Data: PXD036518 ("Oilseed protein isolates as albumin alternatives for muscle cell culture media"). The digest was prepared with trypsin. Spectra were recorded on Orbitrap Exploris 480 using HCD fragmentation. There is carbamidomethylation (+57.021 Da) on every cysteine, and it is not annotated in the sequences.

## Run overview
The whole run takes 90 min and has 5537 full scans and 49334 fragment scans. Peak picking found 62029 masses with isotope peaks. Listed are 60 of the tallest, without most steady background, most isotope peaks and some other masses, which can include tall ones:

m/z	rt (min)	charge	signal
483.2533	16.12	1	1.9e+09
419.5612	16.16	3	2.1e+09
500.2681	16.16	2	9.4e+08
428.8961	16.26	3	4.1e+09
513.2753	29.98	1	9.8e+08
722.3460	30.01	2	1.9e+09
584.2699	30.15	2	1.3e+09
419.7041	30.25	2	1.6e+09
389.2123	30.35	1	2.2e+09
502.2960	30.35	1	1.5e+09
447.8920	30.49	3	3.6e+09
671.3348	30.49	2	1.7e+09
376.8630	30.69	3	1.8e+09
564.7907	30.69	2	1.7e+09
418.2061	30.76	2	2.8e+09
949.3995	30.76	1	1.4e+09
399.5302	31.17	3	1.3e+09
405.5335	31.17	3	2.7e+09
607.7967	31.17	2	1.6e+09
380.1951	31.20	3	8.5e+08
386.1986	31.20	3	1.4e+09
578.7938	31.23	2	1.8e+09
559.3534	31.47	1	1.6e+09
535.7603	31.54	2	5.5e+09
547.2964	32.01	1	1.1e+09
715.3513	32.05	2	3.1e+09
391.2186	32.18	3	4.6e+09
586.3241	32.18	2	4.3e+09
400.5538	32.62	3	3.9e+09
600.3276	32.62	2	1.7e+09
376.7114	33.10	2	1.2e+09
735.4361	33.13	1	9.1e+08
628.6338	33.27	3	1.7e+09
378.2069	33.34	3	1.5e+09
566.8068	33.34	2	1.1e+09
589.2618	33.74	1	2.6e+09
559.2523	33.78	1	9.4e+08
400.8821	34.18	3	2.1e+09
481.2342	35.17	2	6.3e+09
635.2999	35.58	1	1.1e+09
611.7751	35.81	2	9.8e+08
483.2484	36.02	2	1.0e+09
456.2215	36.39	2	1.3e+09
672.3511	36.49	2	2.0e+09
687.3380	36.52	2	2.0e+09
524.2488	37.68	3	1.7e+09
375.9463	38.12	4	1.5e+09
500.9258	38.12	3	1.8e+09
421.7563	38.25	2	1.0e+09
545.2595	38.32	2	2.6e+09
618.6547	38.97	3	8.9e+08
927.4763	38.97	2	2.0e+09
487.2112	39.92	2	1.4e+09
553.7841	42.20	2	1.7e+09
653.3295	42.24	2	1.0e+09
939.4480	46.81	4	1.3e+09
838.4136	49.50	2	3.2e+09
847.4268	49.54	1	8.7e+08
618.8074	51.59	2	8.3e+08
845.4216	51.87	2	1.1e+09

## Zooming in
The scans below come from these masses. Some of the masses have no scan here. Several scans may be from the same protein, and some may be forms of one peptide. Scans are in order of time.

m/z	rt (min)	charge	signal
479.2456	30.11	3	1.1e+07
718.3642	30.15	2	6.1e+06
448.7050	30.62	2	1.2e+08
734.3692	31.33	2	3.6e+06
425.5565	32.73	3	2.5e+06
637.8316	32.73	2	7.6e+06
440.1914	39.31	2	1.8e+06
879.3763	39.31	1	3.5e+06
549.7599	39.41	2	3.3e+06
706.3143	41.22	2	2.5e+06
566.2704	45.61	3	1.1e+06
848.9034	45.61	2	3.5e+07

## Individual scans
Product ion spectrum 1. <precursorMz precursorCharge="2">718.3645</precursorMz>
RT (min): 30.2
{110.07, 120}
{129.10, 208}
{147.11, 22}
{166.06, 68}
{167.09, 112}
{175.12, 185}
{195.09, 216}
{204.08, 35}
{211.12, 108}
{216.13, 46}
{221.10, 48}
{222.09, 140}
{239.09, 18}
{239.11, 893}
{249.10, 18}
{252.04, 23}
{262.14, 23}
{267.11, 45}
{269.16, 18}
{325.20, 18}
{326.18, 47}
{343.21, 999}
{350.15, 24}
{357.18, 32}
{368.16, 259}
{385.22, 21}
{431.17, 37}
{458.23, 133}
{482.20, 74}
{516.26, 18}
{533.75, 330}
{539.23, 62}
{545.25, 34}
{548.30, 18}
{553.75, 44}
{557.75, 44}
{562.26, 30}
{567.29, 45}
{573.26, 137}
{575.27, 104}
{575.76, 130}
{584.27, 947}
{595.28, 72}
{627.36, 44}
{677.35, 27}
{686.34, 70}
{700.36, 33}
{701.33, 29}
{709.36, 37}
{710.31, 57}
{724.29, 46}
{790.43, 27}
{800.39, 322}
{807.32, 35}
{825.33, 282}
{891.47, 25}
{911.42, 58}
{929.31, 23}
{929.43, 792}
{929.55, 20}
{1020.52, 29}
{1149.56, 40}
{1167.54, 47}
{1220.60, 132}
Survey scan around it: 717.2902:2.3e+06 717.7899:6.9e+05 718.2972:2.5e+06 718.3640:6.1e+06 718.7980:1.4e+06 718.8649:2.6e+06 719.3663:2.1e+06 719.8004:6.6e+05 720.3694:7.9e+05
Hits:
* SKAEETLESAKDK | 90%
From: hypothetical protein (DARMORV10_A03P40220.1, A0A816W1T1)
Peak identities:
  147.11 y1
  262.14 y2
  548.30 y5
  677.35 y6
  790.43 y7
  891.47 y8
  1020.52 y9
  1149.56 y10
  1220.60 y11
  216.13 b2
  545.25 b5
  129.10 y1-H2O
  269.16 b3-H2O
  709.36 parent-H2O++

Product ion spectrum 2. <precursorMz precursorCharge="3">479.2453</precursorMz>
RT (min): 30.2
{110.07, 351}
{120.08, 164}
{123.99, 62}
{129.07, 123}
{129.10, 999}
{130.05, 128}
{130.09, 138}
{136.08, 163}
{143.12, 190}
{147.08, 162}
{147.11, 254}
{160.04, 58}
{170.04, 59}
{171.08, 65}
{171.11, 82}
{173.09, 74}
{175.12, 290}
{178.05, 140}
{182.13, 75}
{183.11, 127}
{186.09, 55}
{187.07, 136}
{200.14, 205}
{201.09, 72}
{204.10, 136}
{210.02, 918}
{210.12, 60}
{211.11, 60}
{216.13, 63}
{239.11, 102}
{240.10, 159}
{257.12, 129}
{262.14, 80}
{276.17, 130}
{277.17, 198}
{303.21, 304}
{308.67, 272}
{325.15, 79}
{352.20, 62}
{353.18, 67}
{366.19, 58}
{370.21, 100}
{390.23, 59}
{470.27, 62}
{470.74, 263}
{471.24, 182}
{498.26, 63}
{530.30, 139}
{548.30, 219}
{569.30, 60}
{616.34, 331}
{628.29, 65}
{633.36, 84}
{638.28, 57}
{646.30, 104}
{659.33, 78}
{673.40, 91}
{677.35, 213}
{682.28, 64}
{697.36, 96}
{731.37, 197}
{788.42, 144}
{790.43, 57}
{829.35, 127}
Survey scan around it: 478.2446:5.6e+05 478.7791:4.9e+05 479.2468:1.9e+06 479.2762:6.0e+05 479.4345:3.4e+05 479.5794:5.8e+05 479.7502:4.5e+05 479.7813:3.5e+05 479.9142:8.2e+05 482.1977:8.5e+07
The same neutral mass as scan 1, at another charge and at about the same time. Recurring here: scan 1's b2, y1, y2, y5, y6 and y7.
Hits:
* SKAEETLESAKDK | 90%
From: hypothetical protein (DARMORV10_A03P40220.1, A0A816W1T1)
Peak identities:
  147.11 y1
  262.14 y2
  390.23 y3
  548.30 y5
  677.35 y6
  790.43 y7
  216.13 b2
  646.30 b6
  129.10 y1-H2O
  130.09 y1-NH3
  659.33 y6-H2O
  628.29 b6-H2O

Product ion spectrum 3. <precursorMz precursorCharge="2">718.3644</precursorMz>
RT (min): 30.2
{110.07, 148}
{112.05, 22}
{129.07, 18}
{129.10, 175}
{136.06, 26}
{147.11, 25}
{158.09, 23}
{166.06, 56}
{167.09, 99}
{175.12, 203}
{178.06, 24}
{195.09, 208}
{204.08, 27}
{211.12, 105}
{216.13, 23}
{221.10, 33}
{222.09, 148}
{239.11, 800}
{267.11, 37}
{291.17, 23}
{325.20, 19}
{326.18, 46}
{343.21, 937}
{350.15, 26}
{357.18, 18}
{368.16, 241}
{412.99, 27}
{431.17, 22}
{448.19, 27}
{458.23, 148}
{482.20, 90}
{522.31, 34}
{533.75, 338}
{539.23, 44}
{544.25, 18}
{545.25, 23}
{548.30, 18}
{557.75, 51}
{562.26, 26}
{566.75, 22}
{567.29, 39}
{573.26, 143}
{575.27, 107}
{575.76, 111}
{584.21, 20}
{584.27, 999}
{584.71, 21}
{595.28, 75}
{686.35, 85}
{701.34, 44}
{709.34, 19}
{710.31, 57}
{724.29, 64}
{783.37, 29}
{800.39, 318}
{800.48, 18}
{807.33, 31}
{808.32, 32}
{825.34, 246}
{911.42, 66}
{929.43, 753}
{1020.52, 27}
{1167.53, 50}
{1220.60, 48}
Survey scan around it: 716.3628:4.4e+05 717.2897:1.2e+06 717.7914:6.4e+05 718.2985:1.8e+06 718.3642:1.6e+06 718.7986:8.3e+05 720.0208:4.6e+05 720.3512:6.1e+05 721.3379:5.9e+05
The same neutral mass as scan 2, at another charge and at about the same time. The peaks in common include scan 2's b2, y1 and y5.
Hits:
* SKAEETLESAKDK | 90%
From: hypothetical protein (DARMORV10_A03P40220.1, A0A816W1T1)
Peak identities:
  147.11 y1
  548.30 y5
  1020.52 y9
  1220.60 y11
  216.13 b2
  545.25 b5
  129.10 y1-H2O

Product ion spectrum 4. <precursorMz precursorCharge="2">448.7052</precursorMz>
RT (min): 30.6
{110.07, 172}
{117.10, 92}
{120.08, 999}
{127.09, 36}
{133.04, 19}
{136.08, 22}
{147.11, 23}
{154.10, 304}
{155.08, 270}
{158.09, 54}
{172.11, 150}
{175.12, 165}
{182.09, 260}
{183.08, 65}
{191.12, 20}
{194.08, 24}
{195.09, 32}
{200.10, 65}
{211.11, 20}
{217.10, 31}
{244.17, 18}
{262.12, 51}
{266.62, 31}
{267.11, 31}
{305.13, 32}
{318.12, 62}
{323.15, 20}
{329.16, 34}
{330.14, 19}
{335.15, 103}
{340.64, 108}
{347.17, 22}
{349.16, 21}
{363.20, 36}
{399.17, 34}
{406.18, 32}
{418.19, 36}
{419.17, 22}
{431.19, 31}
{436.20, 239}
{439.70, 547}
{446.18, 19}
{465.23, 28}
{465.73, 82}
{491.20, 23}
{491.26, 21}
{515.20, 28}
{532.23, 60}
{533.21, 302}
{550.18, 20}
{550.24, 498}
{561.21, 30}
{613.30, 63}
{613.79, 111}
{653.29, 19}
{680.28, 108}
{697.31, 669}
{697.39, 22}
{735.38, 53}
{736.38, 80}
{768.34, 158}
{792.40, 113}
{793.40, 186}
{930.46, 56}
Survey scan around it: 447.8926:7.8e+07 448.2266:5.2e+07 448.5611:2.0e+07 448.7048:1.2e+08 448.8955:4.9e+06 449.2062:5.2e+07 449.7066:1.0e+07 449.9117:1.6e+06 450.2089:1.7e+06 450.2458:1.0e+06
Hits:
* QAFNTCR | 99%
From: Acidic protein (HID58_003659, A0ABQ8EQS2)
Peak identities:
  175.12 y1
  335.15 y2
  436.20 y3
  550.24 y4
  697.31 y5
  349.16 y5++
  768.34 y6
  200.10 b2
  347.17 b3
  158.09 y1-NH3
  318.12 y2-NH3
  418.19 y3-H2O
  419.17 y3-NH3
  532.23 y4-H2O
  533.21 y4-NH3
  266.62 y4-H2O++
  267.11 y4-NH3++
  680.28 y5-NH3
  340.64 y5-NH3++
  182.09 b2-H2O
  183.08 b2-NH3
  329.16 b3-H2O
  330.14 b3-NH3
  172.11 a2
  439.70 parent-H2O++
  262.12 internal FN
  120.08 imm(F)
  133.04 imm(C(cam))
Looks chimeric with: VQGQHGPFQSTR, 3+, precursor 447.89. Ions: y3 363.20, y4 491.26, y6 735.38, y7 792.40

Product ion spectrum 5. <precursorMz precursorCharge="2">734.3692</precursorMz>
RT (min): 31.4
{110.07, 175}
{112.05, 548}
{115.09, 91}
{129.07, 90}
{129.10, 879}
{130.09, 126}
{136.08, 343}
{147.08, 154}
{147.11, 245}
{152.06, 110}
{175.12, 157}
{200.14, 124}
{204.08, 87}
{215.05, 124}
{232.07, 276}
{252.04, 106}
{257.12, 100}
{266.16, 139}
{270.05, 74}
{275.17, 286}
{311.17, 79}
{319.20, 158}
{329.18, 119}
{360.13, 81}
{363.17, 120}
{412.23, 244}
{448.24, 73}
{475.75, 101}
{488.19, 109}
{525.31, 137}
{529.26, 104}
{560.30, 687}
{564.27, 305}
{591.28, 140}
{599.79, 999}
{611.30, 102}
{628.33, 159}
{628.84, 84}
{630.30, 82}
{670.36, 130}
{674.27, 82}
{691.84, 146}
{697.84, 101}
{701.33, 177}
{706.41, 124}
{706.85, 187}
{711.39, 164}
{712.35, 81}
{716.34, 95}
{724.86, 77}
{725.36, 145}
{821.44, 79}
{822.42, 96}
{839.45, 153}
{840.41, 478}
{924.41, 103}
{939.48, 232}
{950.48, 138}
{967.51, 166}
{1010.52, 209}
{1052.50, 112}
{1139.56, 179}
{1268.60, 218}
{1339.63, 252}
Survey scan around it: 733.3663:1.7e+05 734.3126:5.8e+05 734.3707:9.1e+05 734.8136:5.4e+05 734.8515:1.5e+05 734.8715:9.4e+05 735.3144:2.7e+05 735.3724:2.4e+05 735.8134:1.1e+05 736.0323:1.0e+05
Hits:
* KAEEAVGATYETAK | 99%
From: hypothetical protein (DARMORV10_A03P40220.1, A0A816W1T1)
Peak identities:
  147.11 y1
  319.20 y3
  448.24 y4
  611.30 y5
  712.35 y6
  840.41 y8
  939.48 y9
  1010.52 y10
  1139.56 y11
  1268.60 y12
  1339.63 y13
  200.14 b2
  329.18 b3
  529.26 b5
  628.33 b6
  129.10 y1-H2O
  130.09 y1-NH3
  311.17 b3-H2O
  725.36 parent-H2O++
  136.08 imm(Y)

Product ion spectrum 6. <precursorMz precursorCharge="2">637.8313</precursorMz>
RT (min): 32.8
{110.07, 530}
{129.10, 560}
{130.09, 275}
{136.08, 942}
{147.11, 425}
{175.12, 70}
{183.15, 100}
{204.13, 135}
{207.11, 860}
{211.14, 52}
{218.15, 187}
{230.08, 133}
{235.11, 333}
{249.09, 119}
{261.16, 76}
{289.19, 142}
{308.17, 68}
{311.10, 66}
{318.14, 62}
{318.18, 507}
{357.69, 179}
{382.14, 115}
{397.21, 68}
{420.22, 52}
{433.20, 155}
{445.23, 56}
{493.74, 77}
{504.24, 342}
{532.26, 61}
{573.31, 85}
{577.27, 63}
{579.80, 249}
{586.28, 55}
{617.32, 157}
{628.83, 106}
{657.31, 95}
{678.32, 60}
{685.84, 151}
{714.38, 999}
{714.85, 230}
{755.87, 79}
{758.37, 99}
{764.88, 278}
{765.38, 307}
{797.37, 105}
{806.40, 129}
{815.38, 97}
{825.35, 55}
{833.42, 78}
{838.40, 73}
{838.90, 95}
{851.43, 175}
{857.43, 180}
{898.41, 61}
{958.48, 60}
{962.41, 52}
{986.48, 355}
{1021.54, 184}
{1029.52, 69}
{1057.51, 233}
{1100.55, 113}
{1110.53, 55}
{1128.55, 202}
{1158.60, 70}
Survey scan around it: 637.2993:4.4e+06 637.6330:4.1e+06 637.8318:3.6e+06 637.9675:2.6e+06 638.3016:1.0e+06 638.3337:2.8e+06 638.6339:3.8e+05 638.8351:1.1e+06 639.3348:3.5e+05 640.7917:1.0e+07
Hits:
* ERLEETVEAAK | 98%
From: hypothetical protein (DARMORV10_A03P40220.1, A0A816W1T1)
Peak identities:
  147.11 y1
  218.15 y2
  289.19 y3
  573.31 y10++
  657.31 b5
  758.37 b6
  857.43 b7
  986.48 b8
  493.74 b8++
  1057.51 b9
  1128.55 b10
  129.10 y1-H2O
  130.09 y1-NH3
  420.22 b7-H2O++
  1110.53 b10-H2O
  958.48 a8
  1029.52 a9
  1100.55 a10
  628.83 parent-H2O++

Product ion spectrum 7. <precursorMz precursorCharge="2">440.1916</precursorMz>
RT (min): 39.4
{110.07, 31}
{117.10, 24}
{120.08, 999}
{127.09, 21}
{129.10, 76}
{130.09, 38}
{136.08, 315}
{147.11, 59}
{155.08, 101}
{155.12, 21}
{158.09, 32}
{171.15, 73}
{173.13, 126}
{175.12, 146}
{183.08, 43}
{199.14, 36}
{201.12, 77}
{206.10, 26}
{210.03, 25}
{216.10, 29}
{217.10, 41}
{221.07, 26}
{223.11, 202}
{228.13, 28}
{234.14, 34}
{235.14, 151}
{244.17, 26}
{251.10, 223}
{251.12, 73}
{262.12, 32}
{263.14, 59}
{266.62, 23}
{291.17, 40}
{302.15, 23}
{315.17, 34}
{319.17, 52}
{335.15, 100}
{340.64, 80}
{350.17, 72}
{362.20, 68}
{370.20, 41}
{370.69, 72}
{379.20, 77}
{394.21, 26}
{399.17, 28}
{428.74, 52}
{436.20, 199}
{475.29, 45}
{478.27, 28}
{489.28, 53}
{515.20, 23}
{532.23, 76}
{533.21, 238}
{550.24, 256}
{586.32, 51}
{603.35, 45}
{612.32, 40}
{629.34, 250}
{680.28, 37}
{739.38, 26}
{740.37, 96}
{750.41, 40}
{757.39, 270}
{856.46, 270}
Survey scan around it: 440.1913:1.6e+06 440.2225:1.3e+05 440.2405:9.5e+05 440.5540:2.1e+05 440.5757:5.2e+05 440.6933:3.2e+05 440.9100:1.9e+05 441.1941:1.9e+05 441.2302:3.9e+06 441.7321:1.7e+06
Relative to scan 4, the neutral mass is about 17.03 Da lighter. Shared peaks include that scan's y1, y2, y3 and y4. Moved by the same mass: that scan's b2 to 183.08.
Hits:
* (-17.03)-QAFNTCR | 98%
From: Acidic protein (HID58_003659, A0ABQ8EQS2)
Peak identities:
  175.12 y1
  335.15 y2
  436.20 y3
  550.24 y4
  183.08 b2
  158.09 y1-NH3
  532.23 y4-H2O
  533.21 y4-NH3
  266.62 y4-H2O++
  680.28 y5-NH3
  340.64 y5-NH3++
  155.08 a2
  302.15 a3
  120.08 imm(F)

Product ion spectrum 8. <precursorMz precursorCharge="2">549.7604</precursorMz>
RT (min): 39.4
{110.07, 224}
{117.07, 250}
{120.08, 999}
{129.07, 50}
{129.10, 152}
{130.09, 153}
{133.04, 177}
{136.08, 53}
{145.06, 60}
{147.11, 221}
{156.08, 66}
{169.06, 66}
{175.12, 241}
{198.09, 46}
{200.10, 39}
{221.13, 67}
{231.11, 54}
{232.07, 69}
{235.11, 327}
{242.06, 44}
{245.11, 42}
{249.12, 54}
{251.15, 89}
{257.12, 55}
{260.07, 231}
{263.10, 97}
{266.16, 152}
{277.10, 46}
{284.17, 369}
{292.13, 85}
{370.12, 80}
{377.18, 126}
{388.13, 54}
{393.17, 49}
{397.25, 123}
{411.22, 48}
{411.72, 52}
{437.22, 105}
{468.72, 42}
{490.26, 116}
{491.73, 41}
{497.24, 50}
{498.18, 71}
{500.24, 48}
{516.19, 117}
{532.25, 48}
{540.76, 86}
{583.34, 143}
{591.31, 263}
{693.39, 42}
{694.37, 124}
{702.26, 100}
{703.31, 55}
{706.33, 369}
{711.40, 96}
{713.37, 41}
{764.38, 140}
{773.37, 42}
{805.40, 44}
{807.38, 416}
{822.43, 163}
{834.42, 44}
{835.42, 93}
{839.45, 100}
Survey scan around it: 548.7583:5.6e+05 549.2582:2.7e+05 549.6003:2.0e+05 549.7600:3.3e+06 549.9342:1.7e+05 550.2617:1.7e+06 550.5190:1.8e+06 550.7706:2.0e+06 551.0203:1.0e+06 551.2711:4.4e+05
Hits:
* SGFTDTISDR | 90%
From: DNA/RNA-binding protein Alba-like domain-containing protein (HID58_006037, A0ABQ8EAB2)
Peak identities:
  175.12 y1
  377.18 y3
  490.26 y4
  591.31 y5
  706.33 y6
  807.38 y7
  145.06 b2
  292.13 b3
  393.17 b4
  468.72 y8-H2O++
  497.24 y9-H2O++
  117.07 a2
  540.76 parent-H2O++
  120.08 imm(F)

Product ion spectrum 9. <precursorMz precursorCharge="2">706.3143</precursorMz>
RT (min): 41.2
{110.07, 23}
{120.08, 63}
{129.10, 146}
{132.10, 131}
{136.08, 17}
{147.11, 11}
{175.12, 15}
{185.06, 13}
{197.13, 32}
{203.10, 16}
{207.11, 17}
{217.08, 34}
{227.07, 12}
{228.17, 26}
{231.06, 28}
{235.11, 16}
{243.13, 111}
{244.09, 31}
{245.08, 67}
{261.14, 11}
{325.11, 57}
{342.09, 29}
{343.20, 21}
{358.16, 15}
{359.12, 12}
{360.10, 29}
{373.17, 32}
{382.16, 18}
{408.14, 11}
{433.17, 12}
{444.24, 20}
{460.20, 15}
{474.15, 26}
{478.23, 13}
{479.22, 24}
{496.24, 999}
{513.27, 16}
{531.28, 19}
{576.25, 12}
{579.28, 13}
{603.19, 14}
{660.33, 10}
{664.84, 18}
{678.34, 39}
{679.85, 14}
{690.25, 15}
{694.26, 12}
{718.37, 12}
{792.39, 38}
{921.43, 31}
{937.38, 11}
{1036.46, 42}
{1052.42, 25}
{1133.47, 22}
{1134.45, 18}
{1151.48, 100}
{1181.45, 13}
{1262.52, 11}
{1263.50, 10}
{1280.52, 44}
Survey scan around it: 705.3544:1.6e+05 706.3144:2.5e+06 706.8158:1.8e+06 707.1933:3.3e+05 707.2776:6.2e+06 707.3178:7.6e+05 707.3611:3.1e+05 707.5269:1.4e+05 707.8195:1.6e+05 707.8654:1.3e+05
Hits:
* VKDTSFNEDDEL | 98%
From: hypothetical protein (DARMORV10_A03P40220.1, A0A816W1T1)
Peak identities:
  132.10 y1
  261.14 y2
  228.17 b2
  343.20 b3
  444.24 b4
  531.28 b5
  678.34 b6
  792.39 b7
  921.43 b8
  1036.46 b9
  1151.48 b10
  576.25 b10++
  1280.52 b11
  243.13 y2-H2O
  358.16 y3-H2O
  513.27 b5-H2O
  660.33 b6-H2O
  1133.47 b10-H2O
  1134.45 b10-NH3
  1262.52 b11-H2O
  1263.50 b11-NH3
  342.09 internal EDD-H2O
  359.12 internal NED
  360.10 internal EDD
  474.15 internal NEDD
  120.08 imm(F)

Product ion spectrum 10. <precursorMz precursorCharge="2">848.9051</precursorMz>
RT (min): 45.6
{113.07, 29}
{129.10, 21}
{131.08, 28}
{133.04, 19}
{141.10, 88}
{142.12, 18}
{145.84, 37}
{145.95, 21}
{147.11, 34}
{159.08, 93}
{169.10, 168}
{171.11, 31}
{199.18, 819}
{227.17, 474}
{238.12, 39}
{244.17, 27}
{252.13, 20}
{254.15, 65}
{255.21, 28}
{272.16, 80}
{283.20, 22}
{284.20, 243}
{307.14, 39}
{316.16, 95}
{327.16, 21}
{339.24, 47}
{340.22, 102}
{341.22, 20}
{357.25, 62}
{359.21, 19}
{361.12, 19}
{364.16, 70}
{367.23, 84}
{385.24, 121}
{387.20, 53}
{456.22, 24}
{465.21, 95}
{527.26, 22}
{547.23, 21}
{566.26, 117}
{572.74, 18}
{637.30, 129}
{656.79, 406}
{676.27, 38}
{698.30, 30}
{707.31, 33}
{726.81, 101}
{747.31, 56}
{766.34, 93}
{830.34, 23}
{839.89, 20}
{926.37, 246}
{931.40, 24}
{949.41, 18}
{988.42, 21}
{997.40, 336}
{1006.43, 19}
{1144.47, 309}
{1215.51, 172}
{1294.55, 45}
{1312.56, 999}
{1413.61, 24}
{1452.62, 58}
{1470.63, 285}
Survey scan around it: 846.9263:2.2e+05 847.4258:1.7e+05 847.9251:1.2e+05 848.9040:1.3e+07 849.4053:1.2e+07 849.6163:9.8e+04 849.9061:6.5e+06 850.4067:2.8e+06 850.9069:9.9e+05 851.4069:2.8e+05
Hits:
* IIGTPAFACEATTGCK | 99%
From: Acidic protein (HID58_003659, A0ABQ8EQS2)
Peak identities:
  147.11 y1
  307.14 y2
  364.16 y3
  465.21 y4
  566.26 y5
  637.30 y6
  766.34 y7
  926.37 y8
  997.40 y9
  1144.47 y10
  572.74 y10++
  1215.51 y11
  1312.56 y12
  656.79 y12++
  1413.61 y13
  707.31 y13++
  1470.63 y14
  227.17 b2
  284.20 b3
  385.24 b4
  129.10 y1-H2O
  1294.55 y12-H2O
  698.30 y13-H2O++
  1452.62 y14-H2O
  726.81 y14-H2O++
  367.23 b4-H2O
  199.18 a2
  357.25 a4
  839.89 parent-H2O++
  131.08 internal GT-CO
  141.10 internal PA-CO
  159.08 internal GT
  169.10 internal PA
  171.11 internal IG
  254.15 internal IGT-H2O
  272.16 internal IGT
  316.16 internal PAF
  327.16 internal GTPA
  361.12 internal ACE
  387.20 internal PAFA
  547.23 internal PAFAC
  676.27 internal PAFACE
  133.04 imm(C(cam))

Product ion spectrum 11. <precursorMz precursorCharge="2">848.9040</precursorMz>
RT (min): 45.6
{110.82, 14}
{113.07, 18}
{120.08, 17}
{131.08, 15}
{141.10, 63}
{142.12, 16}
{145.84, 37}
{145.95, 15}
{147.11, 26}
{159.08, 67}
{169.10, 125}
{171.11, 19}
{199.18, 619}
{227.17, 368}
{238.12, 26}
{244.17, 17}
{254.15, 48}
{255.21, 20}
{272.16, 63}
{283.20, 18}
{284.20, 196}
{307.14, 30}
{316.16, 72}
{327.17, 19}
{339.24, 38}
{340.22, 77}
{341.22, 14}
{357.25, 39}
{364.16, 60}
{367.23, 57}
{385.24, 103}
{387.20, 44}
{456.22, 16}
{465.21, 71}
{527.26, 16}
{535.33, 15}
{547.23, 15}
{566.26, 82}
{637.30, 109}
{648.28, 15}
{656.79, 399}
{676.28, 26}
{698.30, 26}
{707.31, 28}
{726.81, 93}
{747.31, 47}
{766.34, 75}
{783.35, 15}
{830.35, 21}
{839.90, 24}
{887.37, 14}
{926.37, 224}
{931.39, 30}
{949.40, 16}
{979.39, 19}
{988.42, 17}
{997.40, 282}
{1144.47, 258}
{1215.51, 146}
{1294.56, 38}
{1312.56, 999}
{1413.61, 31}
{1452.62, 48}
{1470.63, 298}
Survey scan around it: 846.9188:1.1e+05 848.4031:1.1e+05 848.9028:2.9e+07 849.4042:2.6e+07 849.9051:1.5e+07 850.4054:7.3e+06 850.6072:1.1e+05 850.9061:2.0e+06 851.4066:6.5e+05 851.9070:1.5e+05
The same precursor as scan 10 and at about the same time. Shared peaks include that scan's y9, y10, y11, y12, y12++, y13, y13++ and y14.
Hits:
* IIGTPAFACEATTGCK | 99%
From: Acidic protein (HID58_003659, A0ABQ8EQS2)
Peak identities:
  147.11 y1
  307.14 y2
  364.16 y3
  465.21 y4
  566.26 y5
  637.30 y6
  766.34 y7
  926.37 y8
  997.40 y9
  1144.47 y10
  1215.51 y11
  1312.56 y12
  656.79 y12++
  1413.61 y13
  707.31 y13++
  1470.63 y14
  227.17 b2
  284.20 b3
  385.24 b4
  979.39 y9-H2O
  1294.56 y12-H2O
  698.30 y13-H2O++
  1452.62 y14-H2O
  726.81 y14-H2O++
  783.35 y15-H2O++
  367.23 b4-H2O
  535.33 b6-H2O
  199.18 a2
  357.25 a4
  839.90 parent-H2O++
  131.08 internal GT-CO
  141.10 internal PA-CO
  159.08 internal GT
  169.10 internal PA
  171.11 internal IG
  254.15 internal IGT-H2O
  272.16 internal IGT
  316.16 internal PAF
  327.17 internal GTPA
  387.20 internal PAFA
  547.23 internal PAFAC
  676.28 internal PAFACE
  120.08 imm(F)

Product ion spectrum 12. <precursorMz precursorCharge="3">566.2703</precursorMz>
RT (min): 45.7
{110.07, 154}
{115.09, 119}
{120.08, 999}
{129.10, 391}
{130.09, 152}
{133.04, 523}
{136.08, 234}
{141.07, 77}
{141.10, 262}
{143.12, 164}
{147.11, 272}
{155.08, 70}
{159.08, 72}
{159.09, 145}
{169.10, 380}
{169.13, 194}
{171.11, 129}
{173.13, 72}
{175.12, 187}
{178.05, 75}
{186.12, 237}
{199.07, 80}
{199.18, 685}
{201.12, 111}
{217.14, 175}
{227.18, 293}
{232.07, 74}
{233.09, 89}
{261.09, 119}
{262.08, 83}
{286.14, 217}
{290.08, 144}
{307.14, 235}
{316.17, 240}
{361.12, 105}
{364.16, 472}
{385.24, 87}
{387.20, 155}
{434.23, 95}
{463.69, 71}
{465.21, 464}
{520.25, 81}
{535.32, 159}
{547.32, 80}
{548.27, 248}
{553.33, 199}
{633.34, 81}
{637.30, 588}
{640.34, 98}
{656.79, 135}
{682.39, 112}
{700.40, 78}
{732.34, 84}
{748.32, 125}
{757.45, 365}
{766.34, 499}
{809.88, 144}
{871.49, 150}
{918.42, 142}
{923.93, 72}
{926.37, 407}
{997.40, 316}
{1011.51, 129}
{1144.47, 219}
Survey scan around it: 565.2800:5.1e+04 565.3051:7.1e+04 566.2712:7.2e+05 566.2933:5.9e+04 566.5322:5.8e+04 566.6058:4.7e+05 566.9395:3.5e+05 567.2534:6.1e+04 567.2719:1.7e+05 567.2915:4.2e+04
Same neutral mass as scan 11, at another charge and at about the same time. The peaks in common include scan 11's y3, y4, y6, y7, y8, y9, y10 and y12++.
Hits:
* IIGTPAFACEATTGCK | 99%
From: Acidic protein (HID58_003659, A0ABQ8EQS2)
Peak identities:
  147.11 y1
  307.14 y2
  364.16 y3
  465.21 y4
  637.30 y6
  766.34 y7
  926.37 y8
  463.69 y8++
  997.40 y9
  1144.47 y10
  656.79 y12++
  227.18 b2
  385.24 b4
  553.33 b6
  700.40 b7
  129.10 y1-H2O
  130.09 y1-NH3
  748.32 y7-H2O
  535.32 b6-H2O
  682.39 b7-H2O
  199.18 a2
  141.07 internal GT-H2O
  141.10 internal PA-CO
  143.12 internal IG-CO
  159.08 internal GT
  169.10 internal PA
  171.11 internal IG
  232.07 internal AC
  262.08 internal CE-CO
  290.08 internal CE
  316.17 internal PAF
  361.12 internal ACE
  387.20 internal PAFA
  120.08 imm(F)
  133.04 imm(C(cam))

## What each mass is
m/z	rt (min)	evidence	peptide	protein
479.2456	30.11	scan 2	SKAEETLESAKDK	hypothetical protein (A0A816W1T1)
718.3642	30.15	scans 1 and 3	SKAEETLESAKDK	hypothetical protein (A0A816W1T1)
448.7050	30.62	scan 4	QAFNTCR	Acidic protein (A0ABQ8EQS2)
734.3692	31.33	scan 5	KAEEAVGATYETAK	hypothetical protein (A0A816W1T1)
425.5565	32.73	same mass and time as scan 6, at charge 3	ERLEETVEAAK	hypothetical protein (A0A816W1T1)
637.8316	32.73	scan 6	ERLEETVEAAK	hypothetical protein (A0A816W1T1)
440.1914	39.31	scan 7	(-17.03)-QAFNTCR	Acidic protein (A0ABQ8EQS2)
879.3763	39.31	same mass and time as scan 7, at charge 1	(-17.03)-QAFNTCR	Acidic protein (A0ABQ8EQS2)
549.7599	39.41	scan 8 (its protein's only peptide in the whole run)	SGFTDTISDR	DNA/RNA-binding protein Alba-like domain-containing protein (A0ABQ8EAB2) (rests on one peptide)
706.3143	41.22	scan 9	VKDTSFNEDDEL	hypothetical protein (A0A816W1T1)
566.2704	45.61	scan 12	IIGTPAFACEATTGCK	Acidic protein (A0ABQ8EQS2)
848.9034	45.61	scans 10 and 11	IIGTPAFACEATTGCK	Acidic protein (A0ABQ8EQS2)

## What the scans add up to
- Scans 1, 2, 3, 5, 6 and 9: 4 peptides of hypothetical protein (DARMORV10_A03P40220.1, A0A816W1T1). These scans cover residues 82-95, 186-196, 237-249 and 275-286 of its 286 residues.
- Scans 4, 7, 10, 11 and 12: 2 peptides of Acidic protein (HID58_003659, A0ABQ8EQS2). These scans cover residues 40-62 of its 139 residues.